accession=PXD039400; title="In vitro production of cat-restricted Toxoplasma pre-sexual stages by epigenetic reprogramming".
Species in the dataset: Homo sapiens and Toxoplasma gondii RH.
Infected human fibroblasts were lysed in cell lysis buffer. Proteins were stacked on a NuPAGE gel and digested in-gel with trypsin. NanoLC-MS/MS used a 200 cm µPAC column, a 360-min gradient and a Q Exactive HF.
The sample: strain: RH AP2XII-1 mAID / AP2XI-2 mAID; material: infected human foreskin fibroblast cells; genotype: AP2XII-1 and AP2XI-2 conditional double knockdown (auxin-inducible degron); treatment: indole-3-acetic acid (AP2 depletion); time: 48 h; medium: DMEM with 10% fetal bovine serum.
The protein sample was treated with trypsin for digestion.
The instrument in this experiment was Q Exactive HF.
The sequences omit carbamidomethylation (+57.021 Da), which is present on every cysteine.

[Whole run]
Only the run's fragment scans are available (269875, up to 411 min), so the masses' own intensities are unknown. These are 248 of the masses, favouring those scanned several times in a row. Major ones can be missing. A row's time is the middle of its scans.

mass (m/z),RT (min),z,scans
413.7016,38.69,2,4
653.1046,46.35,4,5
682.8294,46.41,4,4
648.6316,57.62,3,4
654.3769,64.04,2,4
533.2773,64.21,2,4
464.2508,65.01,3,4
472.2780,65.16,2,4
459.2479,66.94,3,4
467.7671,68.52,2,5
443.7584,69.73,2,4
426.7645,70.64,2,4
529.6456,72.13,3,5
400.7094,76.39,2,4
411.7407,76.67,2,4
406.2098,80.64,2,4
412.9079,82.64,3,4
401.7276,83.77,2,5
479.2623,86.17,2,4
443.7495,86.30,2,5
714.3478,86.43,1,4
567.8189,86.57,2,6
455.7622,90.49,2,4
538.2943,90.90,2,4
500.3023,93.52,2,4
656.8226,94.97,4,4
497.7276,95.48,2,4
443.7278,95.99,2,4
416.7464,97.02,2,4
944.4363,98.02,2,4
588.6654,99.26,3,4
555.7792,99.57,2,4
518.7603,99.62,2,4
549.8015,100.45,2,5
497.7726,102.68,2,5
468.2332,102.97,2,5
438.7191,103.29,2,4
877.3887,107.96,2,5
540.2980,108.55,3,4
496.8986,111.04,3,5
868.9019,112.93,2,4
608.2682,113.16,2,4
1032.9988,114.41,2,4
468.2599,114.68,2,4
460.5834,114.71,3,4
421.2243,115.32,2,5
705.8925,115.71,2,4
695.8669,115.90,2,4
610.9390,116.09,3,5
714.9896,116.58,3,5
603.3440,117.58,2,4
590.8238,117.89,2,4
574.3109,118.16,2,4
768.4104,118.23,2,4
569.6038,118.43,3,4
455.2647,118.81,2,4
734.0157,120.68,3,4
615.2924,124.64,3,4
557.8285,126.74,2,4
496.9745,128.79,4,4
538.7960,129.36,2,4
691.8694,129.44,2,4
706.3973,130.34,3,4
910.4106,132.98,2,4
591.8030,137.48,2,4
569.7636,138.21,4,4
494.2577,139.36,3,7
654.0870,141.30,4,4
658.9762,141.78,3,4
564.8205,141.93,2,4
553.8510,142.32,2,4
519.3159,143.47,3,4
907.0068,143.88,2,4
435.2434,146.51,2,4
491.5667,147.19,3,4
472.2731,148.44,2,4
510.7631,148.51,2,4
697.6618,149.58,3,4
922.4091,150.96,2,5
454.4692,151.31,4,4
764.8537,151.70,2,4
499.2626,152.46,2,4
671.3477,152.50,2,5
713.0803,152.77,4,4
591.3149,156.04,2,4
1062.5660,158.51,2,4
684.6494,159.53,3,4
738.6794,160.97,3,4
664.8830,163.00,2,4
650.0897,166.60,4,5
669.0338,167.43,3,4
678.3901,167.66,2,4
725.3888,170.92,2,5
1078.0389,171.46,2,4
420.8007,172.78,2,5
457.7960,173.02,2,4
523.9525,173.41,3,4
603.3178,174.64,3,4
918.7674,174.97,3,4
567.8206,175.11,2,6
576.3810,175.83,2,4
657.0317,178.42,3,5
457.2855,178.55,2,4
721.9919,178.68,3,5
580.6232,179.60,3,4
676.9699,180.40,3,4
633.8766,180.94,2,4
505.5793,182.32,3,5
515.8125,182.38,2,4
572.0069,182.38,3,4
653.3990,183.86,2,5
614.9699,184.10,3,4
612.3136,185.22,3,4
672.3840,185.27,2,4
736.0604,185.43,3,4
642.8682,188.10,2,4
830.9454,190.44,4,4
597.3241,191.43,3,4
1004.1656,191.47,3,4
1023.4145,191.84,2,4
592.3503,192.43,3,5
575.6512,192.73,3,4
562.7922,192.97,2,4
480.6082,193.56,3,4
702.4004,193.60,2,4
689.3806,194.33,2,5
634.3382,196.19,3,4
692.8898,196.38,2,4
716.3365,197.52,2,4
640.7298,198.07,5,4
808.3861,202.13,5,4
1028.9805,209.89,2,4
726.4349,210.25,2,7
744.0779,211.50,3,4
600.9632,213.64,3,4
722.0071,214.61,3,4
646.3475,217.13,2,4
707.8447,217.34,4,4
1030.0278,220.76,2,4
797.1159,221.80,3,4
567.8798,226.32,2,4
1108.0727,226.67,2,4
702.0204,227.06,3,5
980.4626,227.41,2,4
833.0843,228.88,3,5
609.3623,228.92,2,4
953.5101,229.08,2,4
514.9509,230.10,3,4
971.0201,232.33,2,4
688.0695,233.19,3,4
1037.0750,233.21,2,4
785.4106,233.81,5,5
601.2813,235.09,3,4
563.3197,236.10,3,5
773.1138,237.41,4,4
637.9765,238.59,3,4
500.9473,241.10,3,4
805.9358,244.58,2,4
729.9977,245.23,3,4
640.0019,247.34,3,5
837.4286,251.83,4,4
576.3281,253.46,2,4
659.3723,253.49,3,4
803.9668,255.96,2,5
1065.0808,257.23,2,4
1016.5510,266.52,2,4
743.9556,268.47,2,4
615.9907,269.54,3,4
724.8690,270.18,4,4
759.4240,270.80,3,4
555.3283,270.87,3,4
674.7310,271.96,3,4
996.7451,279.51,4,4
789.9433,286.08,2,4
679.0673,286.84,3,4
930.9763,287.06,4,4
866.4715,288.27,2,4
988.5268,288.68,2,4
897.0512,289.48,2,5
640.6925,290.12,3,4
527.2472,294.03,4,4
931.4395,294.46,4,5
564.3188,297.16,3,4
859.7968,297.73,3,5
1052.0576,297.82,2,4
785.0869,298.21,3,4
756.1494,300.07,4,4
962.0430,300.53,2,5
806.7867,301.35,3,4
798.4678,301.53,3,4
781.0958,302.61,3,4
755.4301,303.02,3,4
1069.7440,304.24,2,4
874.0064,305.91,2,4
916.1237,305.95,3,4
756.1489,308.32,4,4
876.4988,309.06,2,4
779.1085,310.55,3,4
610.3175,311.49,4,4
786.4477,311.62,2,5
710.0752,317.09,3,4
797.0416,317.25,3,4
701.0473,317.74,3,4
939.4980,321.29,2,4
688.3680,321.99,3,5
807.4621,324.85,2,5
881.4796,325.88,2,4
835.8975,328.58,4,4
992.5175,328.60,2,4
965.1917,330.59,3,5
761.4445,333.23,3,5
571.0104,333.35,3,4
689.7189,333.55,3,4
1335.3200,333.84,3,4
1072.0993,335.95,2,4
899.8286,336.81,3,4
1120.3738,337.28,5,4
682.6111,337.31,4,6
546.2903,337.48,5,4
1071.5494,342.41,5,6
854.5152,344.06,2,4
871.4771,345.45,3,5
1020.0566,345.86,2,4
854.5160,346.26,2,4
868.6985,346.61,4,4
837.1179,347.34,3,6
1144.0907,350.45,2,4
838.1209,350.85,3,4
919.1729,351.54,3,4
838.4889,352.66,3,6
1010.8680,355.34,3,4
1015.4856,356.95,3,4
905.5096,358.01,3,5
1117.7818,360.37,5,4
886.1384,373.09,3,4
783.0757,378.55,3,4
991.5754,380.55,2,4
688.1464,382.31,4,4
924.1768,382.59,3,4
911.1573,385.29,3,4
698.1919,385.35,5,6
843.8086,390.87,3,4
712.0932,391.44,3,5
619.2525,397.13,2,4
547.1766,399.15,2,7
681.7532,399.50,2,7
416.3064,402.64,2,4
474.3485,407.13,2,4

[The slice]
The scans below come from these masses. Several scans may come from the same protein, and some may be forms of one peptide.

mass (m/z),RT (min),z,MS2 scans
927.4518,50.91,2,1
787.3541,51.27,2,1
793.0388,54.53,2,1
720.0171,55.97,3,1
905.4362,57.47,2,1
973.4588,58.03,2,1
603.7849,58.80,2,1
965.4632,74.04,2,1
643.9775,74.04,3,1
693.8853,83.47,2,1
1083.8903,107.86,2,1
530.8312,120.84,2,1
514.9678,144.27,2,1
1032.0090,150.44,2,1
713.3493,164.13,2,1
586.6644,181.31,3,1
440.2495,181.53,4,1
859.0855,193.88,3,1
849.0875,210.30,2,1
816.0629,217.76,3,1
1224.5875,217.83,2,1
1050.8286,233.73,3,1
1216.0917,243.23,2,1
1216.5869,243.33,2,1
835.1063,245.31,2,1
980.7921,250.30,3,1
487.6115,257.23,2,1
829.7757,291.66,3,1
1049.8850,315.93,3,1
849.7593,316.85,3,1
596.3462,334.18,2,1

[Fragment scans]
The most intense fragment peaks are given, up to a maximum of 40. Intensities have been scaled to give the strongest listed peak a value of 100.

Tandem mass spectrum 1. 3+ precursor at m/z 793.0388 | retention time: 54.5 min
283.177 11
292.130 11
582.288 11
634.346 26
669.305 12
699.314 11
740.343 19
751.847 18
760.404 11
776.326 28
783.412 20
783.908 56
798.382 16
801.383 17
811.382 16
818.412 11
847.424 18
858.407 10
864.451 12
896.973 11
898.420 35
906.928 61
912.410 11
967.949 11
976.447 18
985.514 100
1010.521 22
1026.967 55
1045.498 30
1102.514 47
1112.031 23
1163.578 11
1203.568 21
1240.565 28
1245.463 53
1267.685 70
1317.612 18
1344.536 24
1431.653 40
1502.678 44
What it could be:
1) GPGLTQEDEDVEERDKEQFR, probability 0.60
Protein: Sjogren's syndrome/scleroderma autoantigen 1 (Autoantigen p27) protein (BN1205_063570, B9Q6X5, Toxoplasma gondii), if the peptide is right
Peak identities:
| m/z | ion |
|---|---|
| 912.410 | y14++ |
| 976.447 | y15++ |
| 1026.967 | y16++ |
| 1112.031 | y18++ |

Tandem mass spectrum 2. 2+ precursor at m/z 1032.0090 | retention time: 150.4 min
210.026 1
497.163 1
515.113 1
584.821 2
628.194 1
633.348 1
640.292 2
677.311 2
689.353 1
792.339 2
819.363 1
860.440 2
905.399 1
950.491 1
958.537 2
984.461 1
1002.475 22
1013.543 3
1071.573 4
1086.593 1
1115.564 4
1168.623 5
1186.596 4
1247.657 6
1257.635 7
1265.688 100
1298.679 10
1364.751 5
What it could be:
1) GVQYQMVAAIPLDQADSEK, probability 0.90
Protein: Sjogren's syndrome/scleroderma autoantigen 1 (Autoantigen p27) protein (BN1205_063570, B9Q6X5, Toxoplasma gondii)
Peak identities:
| m/z | ion |
|---|---|
| 640.292 | PLDQAD internal |
| 677.311 | y6 |
| 792.339 | y7 |
| 984.461 | y9-H2O |
| 1002.475 | y9 |
| 1115.564 | y10 |
| 1186.596 | y11 |
| 1257.635 | y12 |

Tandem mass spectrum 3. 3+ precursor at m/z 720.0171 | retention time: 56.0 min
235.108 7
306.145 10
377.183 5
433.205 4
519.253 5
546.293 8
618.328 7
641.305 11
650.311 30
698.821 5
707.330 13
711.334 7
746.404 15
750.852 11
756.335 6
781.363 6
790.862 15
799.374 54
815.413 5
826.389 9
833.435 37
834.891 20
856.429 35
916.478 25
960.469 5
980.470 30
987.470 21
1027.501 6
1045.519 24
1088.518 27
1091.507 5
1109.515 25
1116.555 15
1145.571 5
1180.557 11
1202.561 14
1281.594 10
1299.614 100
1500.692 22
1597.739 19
What it could be:
1) YAAALAPSNPNTMHTVQSER, probability 0.99
Protein: Sjogren's syndrome/scleroderma autoantigen 1 (Autoantigen p27) protein (BN1205_063570, B9Q6X5, Toxoplasma gondii)
Peak identities:
| m/z | ion |
|---|---|
| 235.108 | b2 |
| 306.145 | b3 |
| 377.183 | b4 |
| 519.253 | y4 |
| 618.328 | y5 |
| 641.305 | y11-H2O++ |
| 650.311 | y11++ |
| 698.821 | y12-NH3++ |
| 707.330 | y12++ |
| 711.334 | b14-H2O++ |
| 750.852 | y13++ |
| 790.862 | y14-NH3++ |
| 799.374 | y14++ |
| 834.891 | y15++ |
| 856.429 | y7 |
| 987.470 | y8 |
| 1088.518 | y9 |
| 1202.561 | y10 |
| 1281.594 | y11-H2O |
| 1299.614 | y11 |
| 1500.692 | y13 |
| 1597.739 | y14 |
Probably mixed in: TGTAEM[+15.9949]SSILEER [z=2] - y3 433.205, y4 546.293, y6 746.404, y7 833.435, y8 980.470, y9 1109.515, y10 1180.557

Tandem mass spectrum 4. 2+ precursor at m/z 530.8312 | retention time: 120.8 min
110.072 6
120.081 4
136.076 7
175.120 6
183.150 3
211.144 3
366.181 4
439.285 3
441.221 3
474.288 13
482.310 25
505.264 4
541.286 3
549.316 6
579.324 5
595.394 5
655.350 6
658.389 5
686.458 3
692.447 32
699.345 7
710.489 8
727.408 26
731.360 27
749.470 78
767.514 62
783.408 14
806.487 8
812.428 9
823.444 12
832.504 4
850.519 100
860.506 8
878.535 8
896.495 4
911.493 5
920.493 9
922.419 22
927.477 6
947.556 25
What it could be:
1) LPTGPLPLPR, probability 0.99
Protein: Chromodomain helicase DNA binding protein,putative (BN1205_076130, A0A0F7V351, Toxoplasma gondii)
Peak identities:
| m/z | ion |
|---|---|
| 175.120 | y1 |
| 183.150 | a2 |
| 211.144 | b2 |
| 474.288 | y9++ |
| 482.310 | y4 |
| 595.394 | y5 |
| 658.389 | b7-H2O |
| 692.447 | y6 |
| 749.470 | y7 |
| 832.504 | y8-H2O |
| 850.519 | y8 |
Probably mixed in: DHIHLDLTHLPPATLHER [z=4] - b3 366.181, y3 441.221, y5 655.350, y7 823.444, y8 920.493

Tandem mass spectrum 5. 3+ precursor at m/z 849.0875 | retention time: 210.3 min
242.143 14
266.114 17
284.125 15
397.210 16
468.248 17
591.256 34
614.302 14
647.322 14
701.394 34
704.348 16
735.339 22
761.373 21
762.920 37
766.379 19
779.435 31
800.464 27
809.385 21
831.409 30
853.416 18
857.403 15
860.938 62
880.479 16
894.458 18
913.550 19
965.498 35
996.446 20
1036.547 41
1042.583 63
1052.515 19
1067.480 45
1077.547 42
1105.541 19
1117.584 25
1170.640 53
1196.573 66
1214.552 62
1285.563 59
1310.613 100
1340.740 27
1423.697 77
What it could be:
1) FDVCVTTPSILNCAADAEYLKR with an M+2 precursor, probability 0.90
Protein: Chromodomain helicase DNA binding protein,putative (BN1205_076130, A0A0F7V351, Toxoplasma gondii)
Peak identities:
| m/z | ion |
|---|---|
| 779.435 | y6 |
| 860.938 | y15++ |
| 894.458 | y7 |
| 965.498 | y8 |
| 1036.547 | y9 |
| 1196.573 | y10 |
| 1310.613 | y11 |
| 1423.697 | y12 |

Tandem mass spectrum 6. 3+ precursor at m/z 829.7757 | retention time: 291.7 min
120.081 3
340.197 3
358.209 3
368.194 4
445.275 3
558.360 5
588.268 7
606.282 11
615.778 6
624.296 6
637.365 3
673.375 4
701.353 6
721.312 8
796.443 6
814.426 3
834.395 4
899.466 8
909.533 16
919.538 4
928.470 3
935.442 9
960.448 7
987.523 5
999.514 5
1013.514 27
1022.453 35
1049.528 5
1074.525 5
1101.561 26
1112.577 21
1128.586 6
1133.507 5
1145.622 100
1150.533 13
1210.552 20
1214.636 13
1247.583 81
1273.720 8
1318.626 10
What it could be:
1) EQSLKPILIFAPQSTIDNWMR, probability 0.99
Protein: Chromodomain helicase DNA binding protein,putative (BN1205_076130, A0A0F7V351, Toxoplasma gondii)
Peak identities:
| m/z | ion |
|---|---|
| 120.081 | immonium F |
| 588.268 | y4-H2O |
| 606.282 | y4 |
| 615.778 | y10-NH3++ |
| 624.296 | y10++ |
| 721.312 | y5 |
| 834.395 | y6 |
| 909.533 | b8 |
| 935.442 | y7 |
| 1133.507 | y9-NH3 |
| 1150.533 | y9 |
| 1247.583 | y10 |
| 1318.626 | y11 |

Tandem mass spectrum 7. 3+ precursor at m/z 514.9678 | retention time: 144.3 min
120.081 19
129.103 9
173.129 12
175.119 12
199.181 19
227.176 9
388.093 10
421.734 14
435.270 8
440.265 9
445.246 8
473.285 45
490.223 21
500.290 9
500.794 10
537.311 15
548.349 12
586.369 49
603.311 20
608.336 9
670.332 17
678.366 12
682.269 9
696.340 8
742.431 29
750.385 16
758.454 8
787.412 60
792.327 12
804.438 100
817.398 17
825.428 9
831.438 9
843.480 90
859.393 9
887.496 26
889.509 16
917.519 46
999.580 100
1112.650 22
What it could be:
1) TVQTIGVTGHLLFR with an M+1 precursor, probability 0.99
Protein: Chromodomain helicase DNA binding protein,putative (BN1205_076130, A0A0F7V351, Toxoplasma gondii)
Peak identities:
| m/z | ion |
|---|---|
| 120.081 | immonium F |
| 173.129 | a2 |
| 175.119 | y1 |
| 435.270 | y3 |
| 500.290 | y9++ |
| 500.794 | y9++ M+1 |
| 548.349 | y4 |
| 742.431 | y6 |
| 843.480 | y7 |
| 999.580 | y9 |
| 1112.650 | y10 |

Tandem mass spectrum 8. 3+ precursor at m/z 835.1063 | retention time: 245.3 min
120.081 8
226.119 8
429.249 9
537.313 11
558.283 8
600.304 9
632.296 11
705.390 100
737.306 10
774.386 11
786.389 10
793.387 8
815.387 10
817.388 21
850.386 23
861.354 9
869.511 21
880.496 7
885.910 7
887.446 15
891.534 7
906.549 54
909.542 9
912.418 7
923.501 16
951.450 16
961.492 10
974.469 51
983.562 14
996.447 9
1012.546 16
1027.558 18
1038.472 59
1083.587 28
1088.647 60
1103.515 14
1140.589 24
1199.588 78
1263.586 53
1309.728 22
Compared with scan 6, the neutral mass is about 15.99 Da heavier. Recurring here: scan 6's b8. Moved by the same mass, divided by the ion's charge: that scan's y5 to 737.306, y6 to 850.386, y10 to 1263.586, y10++ to 632.296.
What it could be:
1) EQSLKPILIFAPQSTIDNWM[+15.9949]R, probability 0.90
Protein: Chromodomain helicase DNA binding protein,putative (BN1205_076130, A0A0F7V351, Toxoplasma gondii)
Peak identities:
| m/z | ion |
|---|---|
| 120.081 | immonium F |
| 429.249 | IFAP internal |
| 558.283 | y4-CH4SO |
| 632.296 | y10++ |
| 737.306 | y5 |
| 786.389 | y6-CH4SO |
| 850.386 | y6 |
| 887.446 | y7-CH4SO |
| 891.534 | b8-H2O |
| 909.542 | b8 |
| 974.469 | y8-CH4SO |
| 1038.472 | y8 |
| 1199.588 | y10-CH4SO |
| 1263.586 | y10 |

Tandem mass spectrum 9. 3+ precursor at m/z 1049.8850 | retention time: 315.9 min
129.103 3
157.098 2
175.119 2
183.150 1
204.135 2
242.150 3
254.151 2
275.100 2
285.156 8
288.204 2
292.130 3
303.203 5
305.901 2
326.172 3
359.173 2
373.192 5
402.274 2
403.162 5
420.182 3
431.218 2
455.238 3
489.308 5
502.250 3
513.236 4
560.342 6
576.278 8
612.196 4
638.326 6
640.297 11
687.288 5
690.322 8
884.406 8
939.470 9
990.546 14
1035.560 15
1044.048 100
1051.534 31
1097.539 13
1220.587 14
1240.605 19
What it could be:
1) GVQYQMVAAIPLDQADSEKIESTLASVVGK, probability 0.90
Protein: Sjogren's syndrome/scleroderma autoantigen 1 (Autoantigen p27) protein (BN1205_063570, B9Q6X5, Toxoplasma gondii)
Peak identities:
| m/z | ion |
|---|---|
| 129.103 | a2 |
| 157.098 | b2 |
| 204.135 | y2 |
| 242.150 | VAA internal |
| 285.156 | b3 |
| 292.130 | QY internal |
| 303.203 | y3 |
| 326.172 | PLD internal |
| 359.173 | QMV internal |
| 373.192 | MVAA internal |
| 402.274 | y4 |
| 431.218 | IEST internal |
| 489.308 | y5 |
| 560.342 | y6 |
| 576.278 | b5 |
| 640.297 | PLDQAD internal |
| 990.546 | y10 |
| 1044.048 | y20++ |

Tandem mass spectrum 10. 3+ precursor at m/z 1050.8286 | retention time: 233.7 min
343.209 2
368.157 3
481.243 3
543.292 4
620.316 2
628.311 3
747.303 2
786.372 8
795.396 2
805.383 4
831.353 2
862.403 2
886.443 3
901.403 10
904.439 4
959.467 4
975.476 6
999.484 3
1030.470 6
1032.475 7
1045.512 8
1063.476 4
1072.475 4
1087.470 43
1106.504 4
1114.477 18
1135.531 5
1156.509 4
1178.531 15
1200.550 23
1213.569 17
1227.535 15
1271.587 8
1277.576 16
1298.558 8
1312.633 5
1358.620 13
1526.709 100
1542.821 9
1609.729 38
What it could be:
1) QQQLFCVACQTFLPASALGEDQDAEAPR, probability 0.90
Protein: Sjogren's syndrome/scleroderma autoantigen 1 (Autoantigen p27) protein (BN1205_063570, B9Q6X5, Toxoplasma gondii)
Peak identities:
| m/z | ion |
|---|---|
| 343.209 | y3 |
| 368.157 | b3-NH3 |
| 481.243 | b4-NH3 |
| 543.292 | y5 |
| 628.311 | b5-NH3 |
| 786.372 | y7 |
| 901.403 | y8 |
| 904.439 | b7 |
| 975.476 | b8 |
| 999.484 | y19-H2O++ |
| 1087.470 | y10 |
| 1200.550 | y11 |
| 1271.587 | y12 |
| 1358.620 | y13 |
| 1526.709 | y15 |

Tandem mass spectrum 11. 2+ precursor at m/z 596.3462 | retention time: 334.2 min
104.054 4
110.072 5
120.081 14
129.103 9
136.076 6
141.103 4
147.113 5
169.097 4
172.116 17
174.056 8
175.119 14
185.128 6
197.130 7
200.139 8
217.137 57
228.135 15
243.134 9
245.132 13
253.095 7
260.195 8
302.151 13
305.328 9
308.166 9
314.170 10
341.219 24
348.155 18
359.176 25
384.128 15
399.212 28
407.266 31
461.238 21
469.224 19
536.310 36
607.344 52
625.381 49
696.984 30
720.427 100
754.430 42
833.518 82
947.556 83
What it could be:
1) MLNLLAEFLK, probability 0.99
Protein: Chromodomain helicase DNA binding protein,putative (BN1205_076130, A0A0F7V351, Toxoplasma gondii)
Peak identities:
| m/z | ion |
|---|---|
| 104.054 | immonium M |
| 120.081 | immonium F |
| 129.103 | y1-H2O |
| 147.113 | y1 |
| 185.128 | LA internal |
| 200.139 | LN-CO internal |
| 217.137 | a2 |
| 228.135 | LN internal |
| 245.132 | b2 |
| 260.195 | y2 |
| 314.170 | LAE internal |
| 341.219 | LNL internal |
| 348.155 | AEF internal |
| 359.176 | b3 |
| 407.266 | y3 |
| 461.238 | LAEF internal |
| 536.310 | y4 |
| 607.344 | y5 |
| 720.427 | y6 |
| 833.518 | y7 |
| 947.556 | y8 |

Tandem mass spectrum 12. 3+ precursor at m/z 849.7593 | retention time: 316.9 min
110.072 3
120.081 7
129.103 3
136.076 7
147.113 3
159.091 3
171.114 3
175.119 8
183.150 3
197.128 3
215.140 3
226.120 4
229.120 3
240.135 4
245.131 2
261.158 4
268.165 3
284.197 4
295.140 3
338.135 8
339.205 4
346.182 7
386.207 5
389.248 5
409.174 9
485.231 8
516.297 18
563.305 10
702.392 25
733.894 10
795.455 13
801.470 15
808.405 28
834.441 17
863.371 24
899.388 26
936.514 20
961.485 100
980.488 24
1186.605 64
What it could be:
1) LLLGWTMLGDTCPQCVSVPLMR, probability 0.90
Protein: Sjogren's syndrome/scleroderma autoantigen 1 (Autoantigen p27) protein (BN1205_063570, B9Q6X5, Toxoplasma gondii)
Peak identities:
| m/z | ion |
|---|---|
| 159.091 | immonium W |
| 171.114 | LG internal |
| 175.119 | y1 |
| 197.128 | VP internal |
| 226.120 | PQ internal |
| 245.131 | ML internal |
| 284.197 | LLG internal |
| 516.297 | y4 |
| 702.392 | y6 |
| 801.470 | y7 |
| 961.485 | y8 |
| 1186.605 | y10 |

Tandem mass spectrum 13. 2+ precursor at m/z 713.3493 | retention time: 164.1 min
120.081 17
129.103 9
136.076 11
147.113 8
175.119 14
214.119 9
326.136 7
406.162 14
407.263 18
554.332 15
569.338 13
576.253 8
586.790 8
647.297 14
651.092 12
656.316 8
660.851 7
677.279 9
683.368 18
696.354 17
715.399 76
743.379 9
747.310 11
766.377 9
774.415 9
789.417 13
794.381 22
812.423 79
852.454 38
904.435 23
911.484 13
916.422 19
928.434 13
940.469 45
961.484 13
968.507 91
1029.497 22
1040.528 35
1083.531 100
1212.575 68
What it could be:
1) VNEDGVEEFFIK, probability 0.99
Protein: Chromodomain helicase DNA binding protein,putative (BN1205_076130, A0A0F7V351, Toxoplasma gondii)
Peak identities:
| m/z | ion |
|---|---|
| 120.081 | immonium F |
| 129.103 | y1-H2O |
| 147.113 | y1 |
| 214.119 | b2 |
| 326.136 | b3-NH3 |
| 406.162 | EEF internal |
| 407.263 | y3 |
| 554.332 | y4 |
| 683.368 | y5 |
| 812.423 | y6 |
| 911.484 | y7 |
| 968.507 | y8 |
| 1083.531 | y9 |
| 1212.575 | y10 |

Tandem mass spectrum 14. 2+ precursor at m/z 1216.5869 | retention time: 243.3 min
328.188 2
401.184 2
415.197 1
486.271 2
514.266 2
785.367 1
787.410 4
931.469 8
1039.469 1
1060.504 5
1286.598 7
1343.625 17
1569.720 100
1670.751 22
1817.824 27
What it could be:
1) VLDWVFTPEGPEEGSPEALAMR with an M+2 precursor, probability 0.90
Protein: Uncharacterized protein (TGVEG_218370, V4YZV9, Toxoplasma gondii)
Peak identities:
| m/z | ion |
|---|---|
| 328.188 | b3 |
| 401.184 | DWV internal |
| 415.197 | LDW internal |
| 486.271 | a4 |
| 514.266 | b4 |
| 785.367 | y15++ |
| 787.410 | y7 |
| 931.469 | y9 |
| 1060.504 | y10 |
| 1286.598 | y12 |
| 1343.625 | y13 |
| 1569.720 | y15 |
| 1670.751 | y16 |
| 1817.824 | y17 |

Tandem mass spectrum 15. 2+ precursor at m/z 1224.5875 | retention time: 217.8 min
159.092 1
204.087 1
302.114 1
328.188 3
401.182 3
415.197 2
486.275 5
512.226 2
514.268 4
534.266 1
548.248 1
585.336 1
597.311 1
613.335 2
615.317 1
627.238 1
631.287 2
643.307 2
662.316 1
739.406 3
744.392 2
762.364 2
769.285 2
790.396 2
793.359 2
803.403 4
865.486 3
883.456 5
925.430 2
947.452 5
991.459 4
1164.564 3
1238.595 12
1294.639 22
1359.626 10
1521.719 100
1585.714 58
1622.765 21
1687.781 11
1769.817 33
What it could be:
1) VLDWVFTPEGPEEGSPEALAM[+15.9949]R with an M+2 precursor, probability 0.90
Protein: Uncharacterized protein (TGVEG_218370, V4YZV9, Toxoplasma gondii)
Peak identities:
| m/z | ion |
|---|---|
| 159.092 | immonium W |
| 328.188 | b3 |
| 401.182 | DWV internal |
| 415.197 | LDW internal |
| 514.268 | b4 |
| 548.248 | DWVF internal |
| 585.336 | a5 |
| 613.335 | b5 |
| 739.406 | y7-CH4SO |
| 793.359 | y15++ |
| 803.403 | y7 |
| 947.452 | y9 |
| 1238.595 | y12-CH4SO |
| 1359.626 | y13 |
| 1521.719 | y15-CH4SO |
| 1585.714 | y15 |
| 1622.765 | y16-CH4SO |

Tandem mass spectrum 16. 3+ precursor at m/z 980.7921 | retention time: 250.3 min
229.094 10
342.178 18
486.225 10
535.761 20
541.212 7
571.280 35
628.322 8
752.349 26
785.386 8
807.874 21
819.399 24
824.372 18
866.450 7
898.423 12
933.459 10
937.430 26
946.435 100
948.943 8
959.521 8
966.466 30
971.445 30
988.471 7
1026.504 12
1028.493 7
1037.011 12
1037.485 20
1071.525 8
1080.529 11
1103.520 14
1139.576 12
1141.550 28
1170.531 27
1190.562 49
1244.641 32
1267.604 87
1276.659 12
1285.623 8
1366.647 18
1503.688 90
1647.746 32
What it could be:
1) NNLFIGQFDPFGSPTDSHFGSGNLSER, probability 0.90
Protein: Chromodomain helicase DNA binding protein,putative (BN1205_076130, A0A0F7V351, Toxoplasma gondii)
Peak identities:
| m/z | ion |
|---|---|
| 229.094 | b2 |
| 342.178 | b3 |
| 752.349 | y14++ |
| 819.399 | y8 |
| 824.372 | y16++ |
| 937.430 | y18-H2O++ |
| 946.435 | y18++ |
| 966.466 | y9 |
| 1103.520 | y10 |
| 1190.562 | y11 |
| 1503.688 | y14 |
| 1647.746 | y16 |

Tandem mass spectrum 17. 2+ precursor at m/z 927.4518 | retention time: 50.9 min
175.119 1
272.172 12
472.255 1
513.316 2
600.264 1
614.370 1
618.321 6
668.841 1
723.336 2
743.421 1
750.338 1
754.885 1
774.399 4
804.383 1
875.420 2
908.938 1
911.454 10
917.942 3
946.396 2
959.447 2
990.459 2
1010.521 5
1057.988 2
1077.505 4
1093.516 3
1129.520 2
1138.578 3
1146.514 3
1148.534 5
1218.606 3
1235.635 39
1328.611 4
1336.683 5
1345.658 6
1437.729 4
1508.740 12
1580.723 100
What it could be:
1) ASADATTPQVHCTPIAGR with an M+1 precursor, probability 0.99
Protein: Sjogren's syndrome/scleroderma autoantigen 1 (Autoantigen p27) protein (BN1205_063570, B9Q6X5, Toxoplasma gondii)
Peak identities:
| m/z | ion |
|---|---|
| 175.119 | y1 |
| 513.316 | y5 |
| 600.264 | b7-H2O |
| 614.370 | y6 |
| 618.321 | y11++ |
| 668.841 | y12++ |
| 754.885 | y14++ |
| 774.399 | y7 |
| 911.454 | y8 |
| 917.942 | precursor-H2O++ |
| 1010.521 | y9 |
| 1138.578 | y10 |
| 1218.606 | y11-NH3 |
| 1235.635 | y11 |
| 1336.683 | y12 |
| 1437.729 | y13 |

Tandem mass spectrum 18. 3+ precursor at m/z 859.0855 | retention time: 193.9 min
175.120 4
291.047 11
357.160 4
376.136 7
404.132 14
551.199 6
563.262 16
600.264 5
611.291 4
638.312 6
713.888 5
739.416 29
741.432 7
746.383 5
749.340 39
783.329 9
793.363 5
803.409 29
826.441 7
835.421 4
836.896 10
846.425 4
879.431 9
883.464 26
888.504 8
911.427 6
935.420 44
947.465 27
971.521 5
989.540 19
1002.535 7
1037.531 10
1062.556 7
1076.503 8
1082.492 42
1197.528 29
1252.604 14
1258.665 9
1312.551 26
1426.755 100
What it could be:
1) KVLDWVFTPEGPEEGSPEALAM[+15.9949]R with an M+1 precursor, probability 0.90
Protein: Uncharacterized protein (TGVEG_218370, V4YZV9, Toxoplasma gondii)
Peak identities:
| m/z | ion |
|---|---|
| 175.120 | y1 |
| 739.416 | y7-CH4SO |
| 741.432 | b6 |
| 793.363 | y15++ |
| 803.409 | y7 |
| 826.441 | y8-CH4SO |
| 883.464 | y9-CH4SO |
| 888.504 | b7 |
| 947.465 | y9 |
| 989.540 | b8 |
| 1076.503 | y10 |

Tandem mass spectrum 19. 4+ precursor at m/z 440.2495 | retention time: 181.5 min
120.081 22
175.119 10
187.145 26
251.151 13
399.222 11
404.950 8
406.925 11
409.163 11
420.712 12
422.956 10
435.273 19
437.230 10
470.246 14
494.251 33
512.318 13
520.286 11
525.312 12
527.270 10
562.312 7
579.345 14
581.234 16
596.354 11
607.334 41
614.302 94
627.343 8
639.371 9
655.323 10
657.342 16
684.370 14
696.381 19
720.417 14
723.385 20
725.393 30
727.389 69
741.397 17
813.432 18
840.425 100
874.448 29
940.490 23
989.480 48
What it could be:
1) IHWGLLVVDEAHQLK, probability 0.99
Protein: Chromodomain helicase DNA binding protein,putative (BN1205_076130, A0A0F7V351, Toxoplasma gondii)
Peak identities:
| m/z | ion |
|---|---|
| 251.151 | b2 |
| 420.712 | y7++ |
| 437.230 | b3 |
| 470.246 | y8++ |
| 494.251 | b4 |
| 525.312 | y4 |
| 596.354 | y5 |
| 607.334 | b5 |
| 720.417 | b6 |
| 725.393 | y6 |
| 840.425 | y7 |

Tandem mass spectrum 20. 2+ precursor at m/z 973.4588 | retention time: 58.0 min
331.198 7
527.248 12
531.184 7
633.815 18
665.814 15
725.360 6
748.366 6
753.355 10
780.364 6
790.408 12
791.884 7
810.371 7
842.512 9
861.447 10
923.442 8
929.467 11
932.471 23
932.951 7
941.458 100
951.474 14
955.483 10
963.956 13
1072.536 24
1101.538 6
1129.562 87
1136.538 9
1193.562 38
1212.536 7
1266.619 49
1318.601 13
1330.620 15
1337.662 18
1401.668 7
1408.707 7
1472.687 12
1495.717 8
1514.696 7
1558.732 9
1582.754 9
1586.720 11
What it could be:
1) [+42.0106]-SGLSSAAHGGM[+15.9949]AASSLAEQR, probability 0.99
Protein: Sjogren's syndrome/scleroderma autoantigen 1 (Autoantigen p27) protein (BN1205_063570, B9Q6X5, Toxoplasma gondii)
Peak identities:
| m/z | ion |
|---|---|
| 527.248 | b6-H2O |
| 633.815 | y13-CH4SO++ |
| 665.814 | y13++ |
| 725.360 | a8 |
| 748.366 | y16-CH4SO++ |
| 753.355 | b8 |
| 780.364 | y16++ |
| 790.408 | y7 |
| 810.371 | b9 |
| 861.447 | y8 |
| 941.458 | precursor-CH4SO++ |
| 1072.536 | y11-CH4SO |
| 1129.562 | y12-CH4SO |
| 1136.538 | y11 |
| 1193.562 | y12 |
| 1266.619 | y13-CH4SO |
| 1330.620 | y13 |
| 1337.662 | y14-CH4SO |
| 1401.668 | y14 |
| 1472.687 | y15 |
| 1514.696 | b17 |
| 1582.754 | y17-CH4SO |

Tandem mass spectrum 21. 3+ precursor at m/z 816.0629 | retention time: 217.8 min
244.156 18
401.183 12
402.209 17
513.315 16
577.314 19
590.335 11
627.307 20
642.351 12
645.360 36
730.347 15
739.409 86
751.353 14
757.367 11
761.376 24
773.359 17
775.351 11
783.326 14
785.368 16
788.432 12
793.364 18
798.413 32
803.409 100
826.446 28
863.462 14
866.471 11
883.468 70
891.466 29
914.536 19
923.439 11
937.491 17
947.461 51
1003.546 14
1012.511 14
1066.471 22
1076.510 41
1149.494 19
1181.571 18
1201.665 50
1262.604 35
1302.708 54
What it could be:
1) VLDWVFTPEGPEEGSPEALAM[+15.9949]R, probability 0.60
Protein: Uncharacterized protein (TGVEG_218370, V4YZV9, Toxoplasma gondii), if the peptide is right
Peak identities:
| m/z | ion |
|---|---|
| 401.183 | DWV internal |
| 402.209 | y7++ |
| 513.315 | y5-CH4SO |
| 577.314 | y5 |
| 739.409 | y7-CH4SO |
| 793.364 | y15++ |
| 803.409 | y7 |
| 826.446 | y8-CH4SO |
| 883.468 | y9-CH4SO |
| 947.461 | y9 |
| 1012.511 | y10-CH4SO |
| 1076.510 | y10 |

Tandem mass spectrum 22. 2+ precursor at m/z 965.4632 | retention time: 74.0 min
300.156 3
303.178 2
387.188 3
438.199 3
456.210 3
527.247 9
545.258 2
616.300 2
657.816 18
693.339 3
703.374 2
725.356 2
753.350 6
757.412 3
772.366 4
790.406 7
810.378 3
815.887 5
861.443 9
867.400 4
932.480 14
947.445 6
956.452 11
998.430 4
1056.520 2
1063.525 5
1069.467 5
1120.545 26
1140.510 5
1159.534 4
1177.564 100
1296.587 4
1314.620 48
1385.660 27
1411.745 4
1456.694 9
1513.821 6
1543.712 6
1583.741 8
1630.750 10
Compared with scan 20, the neutral mass is about 15.99 Da lighter. The peaks in common include that scan's b8, b9, y7 and y8. Shifted by that mass, divided by the ion's charge: that scan's y11 to 1120.545, y12 to 1177.564, y13 to 1314.620, y13++ to 657.816, y14 to 1385.660.
What it could be:
1) [+42.0106]-SGLSSAAHGGMAASSLAEQR, probability 0.99
Protein: Sjogren's syndrome/scleroderma autoantigen 1 (Autoantigen p27) protein (BN1205_063570, B9Q6X5, Toxoplasma gondii)
Peak identities:
| m/z | ion |
|---|---|
| 300.156 | b3 |
| 303.178 | y2 |
| 387.188 | b4 |
| 456.210 | b5-H2O |
| 527.247 | b6-H2O |
| 545.258 | b6 |
| 616.300 | b7 |
| 657.816 | y13++ |
| 693.339 | y14++ |
| 703.374 | y6 |
| 725.356 | a8 |
| 753.350 | b8 |
| 772.366 | y16++ |
| 790.406 | y7 |
| 810.378 | b9 |
| 815.887 | y17++ |
| 861.443 | y8 |
| 867.400 | b10 |
| 932.480 | y9 |
| 956.452 | precursor-H2O++ |
| 998.430 | b11 |
| 1063.525 | y10 |
| 1069.467 | b12 |
| 1120.545 | y11 |
| 1140.510 | b13 |
| 1177.564 | y12 |
| 1314.620 | y13 |
| 1385.660 | y14 |
| 1456.694 | y15 |
| 1543.712 | y16 |
| 1630.750 | y17 |

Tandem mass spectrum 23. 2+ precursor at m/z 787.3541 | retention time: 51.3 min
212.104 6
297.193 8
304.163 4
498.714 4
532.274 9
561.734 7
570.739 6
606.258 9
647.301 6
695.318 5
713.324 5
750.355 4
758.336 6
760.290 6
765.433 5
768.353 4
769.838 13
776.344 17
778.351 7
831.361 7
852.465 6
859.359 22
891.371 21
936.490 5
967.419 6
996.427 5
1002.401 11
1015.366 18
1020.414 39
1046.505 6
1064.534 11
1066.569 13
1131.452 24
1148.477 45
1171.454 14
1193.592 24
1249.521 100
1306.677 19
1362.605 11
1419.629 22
What it could be:
1) GPGLTQEDEDVEER, probability 0.99
Protein: Sjogren's syndrome/scleroderma autoantigen 1 (Autoantigen p27) protein (BN1205_063570, B9Q6X5, Toxoplasma gondii)
Peak identities:
| m/z | ion |
|---|---|
| 212.104 | b3 |
| 304.163 | y2 |
| 532.274 | y4 |
| 647.301 | y5 |
| 758.336 | y6-H2O |
| 776.344 | y6 |
| 778.351 | precursor-H2O++ |
| 891.371 | y7 |
| 1002.401 | y8-H2O |
| 1020.414 | y8 |
| 1131.452 | y9-NH3 |
| 1148.477 | y9 |
| 1249.521 | y10 |
| 1362.605 | y11 |
| 1419.629 | y12 |

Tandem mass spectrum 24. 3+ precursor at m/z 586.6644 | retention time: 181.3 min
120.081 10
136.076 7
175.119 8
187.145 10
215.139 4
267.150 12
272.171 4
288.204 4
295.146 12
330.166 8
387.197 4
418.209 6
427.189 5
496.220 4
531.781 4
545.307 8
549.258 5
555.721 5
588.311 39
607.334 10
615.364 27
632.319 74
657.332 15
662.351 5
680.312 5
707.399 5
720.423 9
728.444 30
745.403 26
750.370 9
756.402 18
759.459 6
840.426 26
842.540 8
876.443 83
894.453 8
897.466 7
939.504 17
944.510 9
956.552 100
Same neutral mass as scan 19, at another charge and at about the same time. Recurring here: scan 19's b5, b6 and y7.
What it could be:
1) IHWGLLVVDEAHQLK, probability 0.90
Protein: Chromodomain helicase DNA binding protein,putative (BN1205_076130, A0A0F7V351, Toxoplasma gondii)
Peak identities:
| m/z | ion |
|---|---|
| 607.334 | b5 |
| 720.423 | b6 |
| 745.403 | y13-H2O++ |
| 840.426 | y7 |
| 939.504 | y8 |

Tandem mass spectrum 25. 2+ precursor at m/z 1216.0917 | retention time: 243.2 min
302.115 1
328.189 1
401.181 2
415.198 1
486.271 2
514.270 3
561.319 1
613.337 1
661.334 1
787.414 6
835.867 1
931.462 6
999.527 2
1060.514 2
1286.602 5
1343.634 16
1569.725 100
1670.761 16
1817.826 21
What it could be:
1) VLDWVFTPEGPEEGSPEALAMR with an M+1 precursor, probability 0.99
Protein: Uncharacterized protein (TGVEG_218370, V4YZV9, Toxoplasma gondii)
Peak identities:
| m/z | ion |
|---|---|
| 302.115 | DW internal |
| 328.189 | b3 |
| 401.181 | DWV internal |
| 415.198 | LDW internal |
| 486.271 | a4 |
| 514.270 | b4 |
| 561.319 | y5 |
| 613.337 | b5 |
| 787.414 | y7 |
| 931.462 | y9 |
| 1060.514 | y10 |
| 1286.602 | y12 |
| 1343.634 | y13 |
| 1569.725 | y15 |
| 1670.761 | y16 |
| 1817.826 | y17 |

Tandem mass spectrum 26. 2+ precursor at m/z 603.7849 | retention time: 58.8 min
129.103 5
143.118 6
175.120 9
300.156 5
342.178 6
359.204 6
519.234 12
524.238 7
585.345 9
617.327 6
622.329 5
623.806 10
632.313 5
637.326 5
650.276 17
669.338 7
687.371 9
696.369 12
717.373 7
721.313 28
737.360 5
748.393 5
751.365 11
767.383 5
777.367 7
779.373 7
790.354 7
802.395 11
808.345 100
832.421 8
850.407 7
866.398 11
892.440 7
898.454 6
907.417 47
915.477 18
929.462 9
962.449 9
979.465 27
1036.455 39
What it could be:
1) GIEVSAMCPSR, probability 0.99
Protein: Sjogren's syndrome/scleroderma autoantigen 1 (Autoantigen p27) protein (BN1205_063570, B9Q6X5, Toxoplasma gondii)
Peak identities:
| m/z | ion |
|---|---|
| 143.118 | a2 |
| 175.120 | y1 |
| 300.156 | b3 |
| 342.178 | y3-NH3 |
| 359.204 | y3 |
| 519.234 | y4 |
| 650.276 | y5 |
| 721.313 | y6 |
| 808.345 | y7 |
| 907.417 | y8 |
| 1036.455 | y9 |
Probably mixed in: QVLDNLTM[+15.9949]EK [z=2] - y4 524.238, y5 637.326, y6 751.365, y7 866.398

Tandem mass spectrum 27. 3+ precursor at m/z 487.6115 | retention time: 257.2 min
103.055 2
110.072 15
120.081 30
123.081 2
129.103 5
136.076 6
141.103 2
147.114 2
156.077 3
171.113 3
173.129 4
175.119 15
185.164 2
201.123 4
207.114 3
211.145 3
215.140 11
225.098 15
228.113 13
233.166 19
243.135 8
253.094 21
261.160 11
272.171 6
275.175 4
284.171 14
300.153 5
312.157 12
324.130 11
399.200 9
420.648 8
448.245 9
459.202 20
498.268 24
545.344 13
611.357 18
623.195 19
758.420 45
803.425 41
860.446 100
What it could be:
1) FIELSLFLVDHK, probability 0.99
Protein: Chromodomain helicase DNA binding protein,putative (BN1205_076130, A0A0F7V351, Toxoplasma gondii)
Peak identities:
| m/z | ion |
|---|---|
| 110.072 | immonium H |
| 120.081 | immonium F |
| 129.103 | y1-H2O |
| 147.114 | y1 |
| 233.166 | a2 |
| 261.160 | b2 |
| 284.171 | y2 |
| 399.200 | y3 |
| 498.268 | y4 |
| 611.357 | y5 |
| 758.420 | y6 |

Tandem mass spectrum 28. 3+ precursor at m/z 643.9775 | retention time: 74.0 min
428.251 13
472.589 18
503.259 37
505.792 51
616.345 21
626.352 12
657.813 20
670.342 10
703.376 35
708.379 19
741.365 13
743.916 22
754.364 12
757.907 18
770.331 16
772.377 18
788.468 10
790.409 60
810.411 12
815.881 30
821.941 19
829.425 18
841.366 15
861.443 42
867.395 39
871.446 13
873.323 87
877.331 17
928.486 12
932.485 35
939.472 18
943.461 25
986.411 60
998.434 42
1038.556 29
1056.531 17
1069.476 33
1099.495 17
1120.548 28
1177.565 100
Same neutral mass as scan 22, in a different charge state and at about the same time. Shared peaks include that scan's y7, y8, y9, y11, y12, y13++, y16++ and y17++.
What it could be:
1) [+42.0106]-SGLSSAAHGGMAASSLAEQR, probability 0.99
Protein: Sjogren's syndrome/scleroderma autoantigen 1 (Autoantigen p27) protein (BN1205_063570, B9Q6X5, Toxoplasma gondii)
Peak identities:
| m/z | ion |
|---|---|
| 503.259 | y4 |
| 616.345 | y5 |
| 657.813 | y13++ |
| 703.376 | y6 |
| 772.377 | y16++ |
| 790.409 | y7 |
| 815.881 | y17++ |
| 861.443 | y8 |
| 867.395 | b10 |
| 932.485 | y9 |
| 998.434 | b11 |
| 1069.476 | b12 |
| 1120.548 | y11 |
| 1177.565 | y12 |

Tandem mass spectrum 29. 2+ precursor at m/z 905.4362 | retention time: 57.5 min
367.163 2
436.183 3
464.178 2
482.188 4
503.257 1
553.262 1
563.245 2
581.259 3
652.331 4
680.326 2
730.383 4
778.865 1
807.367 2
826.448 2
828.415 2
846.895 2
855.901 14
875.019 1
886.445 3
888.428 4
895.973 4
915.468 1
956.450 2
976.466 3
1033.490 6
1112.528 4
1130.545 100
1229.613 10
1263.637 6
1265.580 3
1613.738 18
What it could be:
1) VPGPDDVPGSGTVEEAQR, probability 0.90
Protein: Chromodomain helicase DNA binding protein,putative (BN1205_076130, A0A0F7V351, Toxoplasma gondii)
Peak identities:
| m/z | ion |
|---|---|
| 367.163 | PGPD internal |
| 482.188 | PGPDD internal |
| 503.257 | y4 |
| 553.262 | a6 |
| 563.245 | b6-H2O |
| 581.259 | b6 |
| 652.331 | a7 |
| 680.326 | b7 |
| 778.865 | y15++ |
| 807.367 | y16++ |
| 846.895 | y17-H2O++ |
| 855.901 | y17++ |
| 976.466 | y9 |
| 1033.490 | y10 |
| 1112.528 | y11-H2O |
| 1130.545 | y11 |
| 1229.613 | y12 |
| 1613.738 | y16 |

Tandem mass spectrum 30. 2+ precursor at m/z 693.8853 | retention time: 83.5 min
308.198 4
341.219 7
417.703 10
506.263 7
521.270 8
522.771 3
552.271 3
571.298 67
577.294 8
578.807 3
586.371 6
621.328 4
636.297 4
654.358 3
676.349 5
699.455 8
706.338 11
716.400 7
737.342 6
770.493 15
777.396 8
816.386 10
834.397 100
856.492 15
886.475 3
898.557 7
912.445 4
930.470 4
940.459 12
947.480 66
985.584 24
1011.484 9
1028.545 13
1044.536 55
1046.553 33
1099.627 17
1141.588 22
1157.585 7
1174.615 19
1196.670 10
What it could be:
1) VLQVIQESVESR, probability 0.99
Protein: Putative RNA recognition motif (A.K.A RRM, RBD, or RNP domain) protein (BN1205_057475, V4ZD34, Toxoplasma gondii)
Peak identities:
| m/z | ion |
|---|---|
| 341.219 | b3 |
| 417.703 | y7++ |
| 577.294 | y5 |
| 578.807 | y10-H2O++ |
| 706.338 | y6 |
| 816.386 | y7-H2O |
| 834.397 | y7 |
| 947.480 | y8 |
| 1028.545 | y9-H2O |
| 1046.553 | y9 |
| 1157.585 | y10-NH3 |
| 1174.615 | y10 |
Probably mixed in: FVPPLPTDASTSR [z=2] - y5 521.270, y6 636.297, y7 737.342, y10 1044.536, y11 1141.588

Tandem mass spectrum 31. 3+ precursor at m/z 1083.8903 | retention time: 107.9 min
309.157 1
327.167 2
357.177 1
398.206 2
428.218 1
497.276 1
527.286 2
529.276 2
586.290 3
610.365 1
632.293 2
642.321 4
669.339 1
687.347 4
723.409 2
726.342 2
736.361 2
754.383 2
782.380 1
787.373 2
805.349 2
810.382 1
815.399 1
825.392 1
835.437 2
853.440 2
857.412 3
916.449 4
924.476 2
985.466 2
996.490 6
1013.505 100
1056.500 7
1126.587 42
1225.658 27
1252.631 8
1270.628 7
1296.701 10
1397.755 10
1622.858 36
What it could be:
1) TLPTASAVDSAGGAAPSATPQTAVLPTQTGPAEGR with an M+1 precursor, probability 0.90
Protein: Chromodomain helicase DNA binding protein,putative (BN1205_076130, A0A0F7V351, Toxoplasma gondii)
Peak identities:
| m/z | ion |
|---|---|
| 309.157 | TPQ-H2O internal |
| 327.167 | TPQ internal |
| 357.177 | PTAS internal |
| 398.206 | ATPQ internal |
| 428.218 | TPQT internal |
| 497.276 | PQTAV internal |
| 527.286 | PTASAV internal |
| 529.276 | y5 |
| 586.290 | y6 |
| 669.339 | y7-H2O |
| 687.347 | y7 |
| 723.409 | b8-H2O |
| 815.399 | y8 |
| 853.440 | y17-H2O++ |
| 916.449 | y9 |
| 996.490 | b11-H2O |
| 1013.505 | y10 |
| 1126.587 | y11 |
| 1225.658 | y12 |
| 1252.631 | b15-H2O |
| 1270.628 | b15 |
| 1296.701 | y13 |
| 1397.755 | y14 |
| 1622.858 | y16 |

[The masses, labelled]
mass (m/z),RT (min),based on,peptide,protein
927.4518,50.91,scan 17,ASADATTPQVHCTPIAGR with an M+1 precursor,Sjogren's syndrome/scleroderma autoantigen 1 (Autoantigen p27) protein (B9Q6X5)
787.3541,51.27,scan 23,GPGLTQEDEDVEER,Sjogren's syndrome/scleroderma autoantigen 1 (Autoantigen p27) protein (B9Q6X5)
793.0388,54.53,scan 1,GPGLTQEDEDVEERDKEQFR (uncertain),"Sjogren's syndrome/scleroderma autoantigen 1 (Autoantigen p27) protein (B9Q6X5), if the peptide is right"
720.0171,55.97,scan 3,YAAALAPSNPNTMHTVQSER,Sjogren's syndrome/scleroderma autoantigen 1 (Autoantigen p27) protein (B9Q6X5)
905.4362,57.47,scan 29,VPGPDDVPGSGTVEEAQR,"Chromodomain helicase DNA binding protein,putative (A0A0F7V351)"
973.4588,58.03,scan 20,[+42.0106]-SGLSSAAHGGM[+15.9949]AASSLAEQR,Sjogren's syndrome/scleroderma autoantigen 1 (Autoantigen p27) protein (B9Q6X5)
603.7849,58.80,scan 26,GIEVSAMCPSR,Sjogren's syndrome/scleroderma autoantigen 1 (Autoantigen p27) protein (B9Q6X5)
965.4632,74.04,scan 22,[+42.0106]-SGLSSAAHGGMAASSLAEQR,Sjogren's syndrome/scleroderma autoantigen 1 (Autoantigen p27) protein (B9Q6X5)
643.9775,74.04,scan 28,[+42.0106]-SGLSSAAHGGMAASSLAEQR,Sjogren's syndrome/scleroderma autoantigen 1 (Autoantigen p27) protein (B9Q6X5)
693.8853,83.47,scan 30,VLQVIQESVESR,"Putative RNA recognition motif (A.K.A RRM, RBD, or RNP domain) protein (V4ZD34)"
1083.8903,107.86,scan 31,TLPTASAVDSAGGAAPSATPQTAVLPTQTGPAEGR with an M+1 precursor,"Chromodomain helicase DNA binding protein,putative (A0A0F7V351)"
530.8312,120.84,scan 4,LPTGPLPLPR,"Chromodomain helicase DNA binding protein,putative (A0A0F7V351)"
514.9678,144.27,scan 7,TVQTIGVTGHLLFR with an M+1 precursor,"Chromodomain helicase DNA binding protein,putative (A0A0F7V351)"
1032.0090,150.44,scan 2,GVQYQMVAAIPLDQADSEK,Sjogren's syndrome/scleroderma autoantigen 1 (Autoantigen p27) protein (B9Q6X5)
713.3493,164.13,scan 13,VNEDGVEEFFIK,"Chromodomain helicase DNA binding protein,putative (A0A0F7V351)"
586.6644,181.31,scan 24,IHWGLLVVDEAHQLK,"Chromodomain helicase DNA binding protein,putative (A0A0F7V351)"
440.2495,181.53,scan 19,IHWGLLVVDEAHQLK,"Chromodomain helicase DNA binding protein,putative (A0A0F7V351)"
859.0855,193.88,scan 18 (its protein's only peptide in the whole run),KVLDWVFTPEGPEEGSPEALAM[+15.9949]R with an M+1 precursor,Uncharacterized protein (V4YZV9) (rests on one peptide)
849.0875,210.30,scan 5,FDVCVTTPSILNCAADAEYLKR with an M+2 precursor,"Chromodomain helicase DNA binding protein,putative (A0A0F7V351)"
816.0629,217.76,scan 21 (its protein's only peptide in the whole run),VLDWVFTPEGPEEGSPEALAM[+15.9949]R (uncertain),"Uncharacterized protein (V4YZV9), if the peptide is right (rests on one peptide)"
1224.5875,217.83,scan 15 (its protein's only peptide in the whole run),VLDWVFTPEGPEEGSPEALAM[+15.9949]R with an M+2 precursor,Uncharacterized protein (V4YZV9) (rests on one peptide)
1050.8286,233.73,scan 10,QQQLFCVACQTFLPASALGEDQDAEAPR,Sjogren's syndrome/scleroderma autoantigen 1 (Autoantigen p27) protein (B9Q6X5)
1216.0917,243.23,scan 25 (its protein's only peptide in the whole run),VLDWVFTPEGPEEGSPEALAMR with an M+1 precursor,Uncharacterized protein (V4YZV9) (rests on one peptide)
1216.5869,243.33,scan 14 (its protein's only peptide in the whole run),VLDWVFTPEGPEEGSPEALAMR with an M+2 precursor,Uncharacterized protein (V4YZV9) (rests on one peptide)
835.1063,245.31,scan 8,EQSLKPILIFAPQSTIDNWM[+15.9949]R,"Chromodomain helicase DNA binding protein,putative (A0A0F7V351)"
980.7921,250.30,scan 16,NNLFIGQFDPFGSPTDSHFGSGNLSER,"Chromodomain helicase DNA binding protein,putative (A0A0F7V351)"
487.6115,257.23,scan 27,FIELSLFLVDHK,"Chromodomain helicase DNA binding protein,putative (A0A0F7V351)"
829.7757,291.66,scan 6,EQSLKPILIFAPQSTIDNWMR,"Chromodomain helicase DNA binding protein,putative (A0A0F7V351)"
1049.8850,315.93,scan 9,GVQYQMVAAIPLDQADSEKIESTLASVVGK,Sjogren's syndrome/scleroderma autoantigen 1 (Autoantigen p27) protein (B9Q6X5)
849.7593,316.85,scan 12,LLLGWTMLGDTCPQCVSVPLMR,Sjogren's syndrome/scleroderma autoantigen 1 (Autoantigen p27) protein (B9Q6X5)
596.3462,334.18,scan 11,MLNLLAEFLK,"Chromodomain helicase DNA binding protein,putative (A0A0F7V351)"

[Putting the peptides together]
- Scans 2, 3, 9, 10, 12, 17, 20, 22, 23, 26 and 28: 9 peptides of Sjogren's syndrome/scleroderma autoantigen 1 (Autoantigen p27) protein (BN1205_063570, B9Q6X5, Toxoplasma gondii). These scans cover residues 2-21, 41-62, 65-92, 126-173, 195-208, 284-294 and 312-331 of its 351 residues. Scan 1 may belong here too.
- Scans 4, 5, 6, 7, 8, 11, 13, 16, 19, 24, 27, 29 and 31: 11 peptides of Chromodomain helicase DNA binding protein,putative (BN1205_076130, A0A0F7V351, Toxoplasma gondii). These scans cover residues 257-309, 685-696, 992-1026, 1070-1106, 1113-1124, 1309-1318, 1599-1625 and 1846-1855 of its 2498 residues.
- Scans 14, 15, 18 and 25: 2 peptides of Uncharacterized protein (TGVEG_218370, V4YZV9, Toxoplasma gondii). These scans cover residues 278-300 of its 319 residues. Scan 21 may belong here too.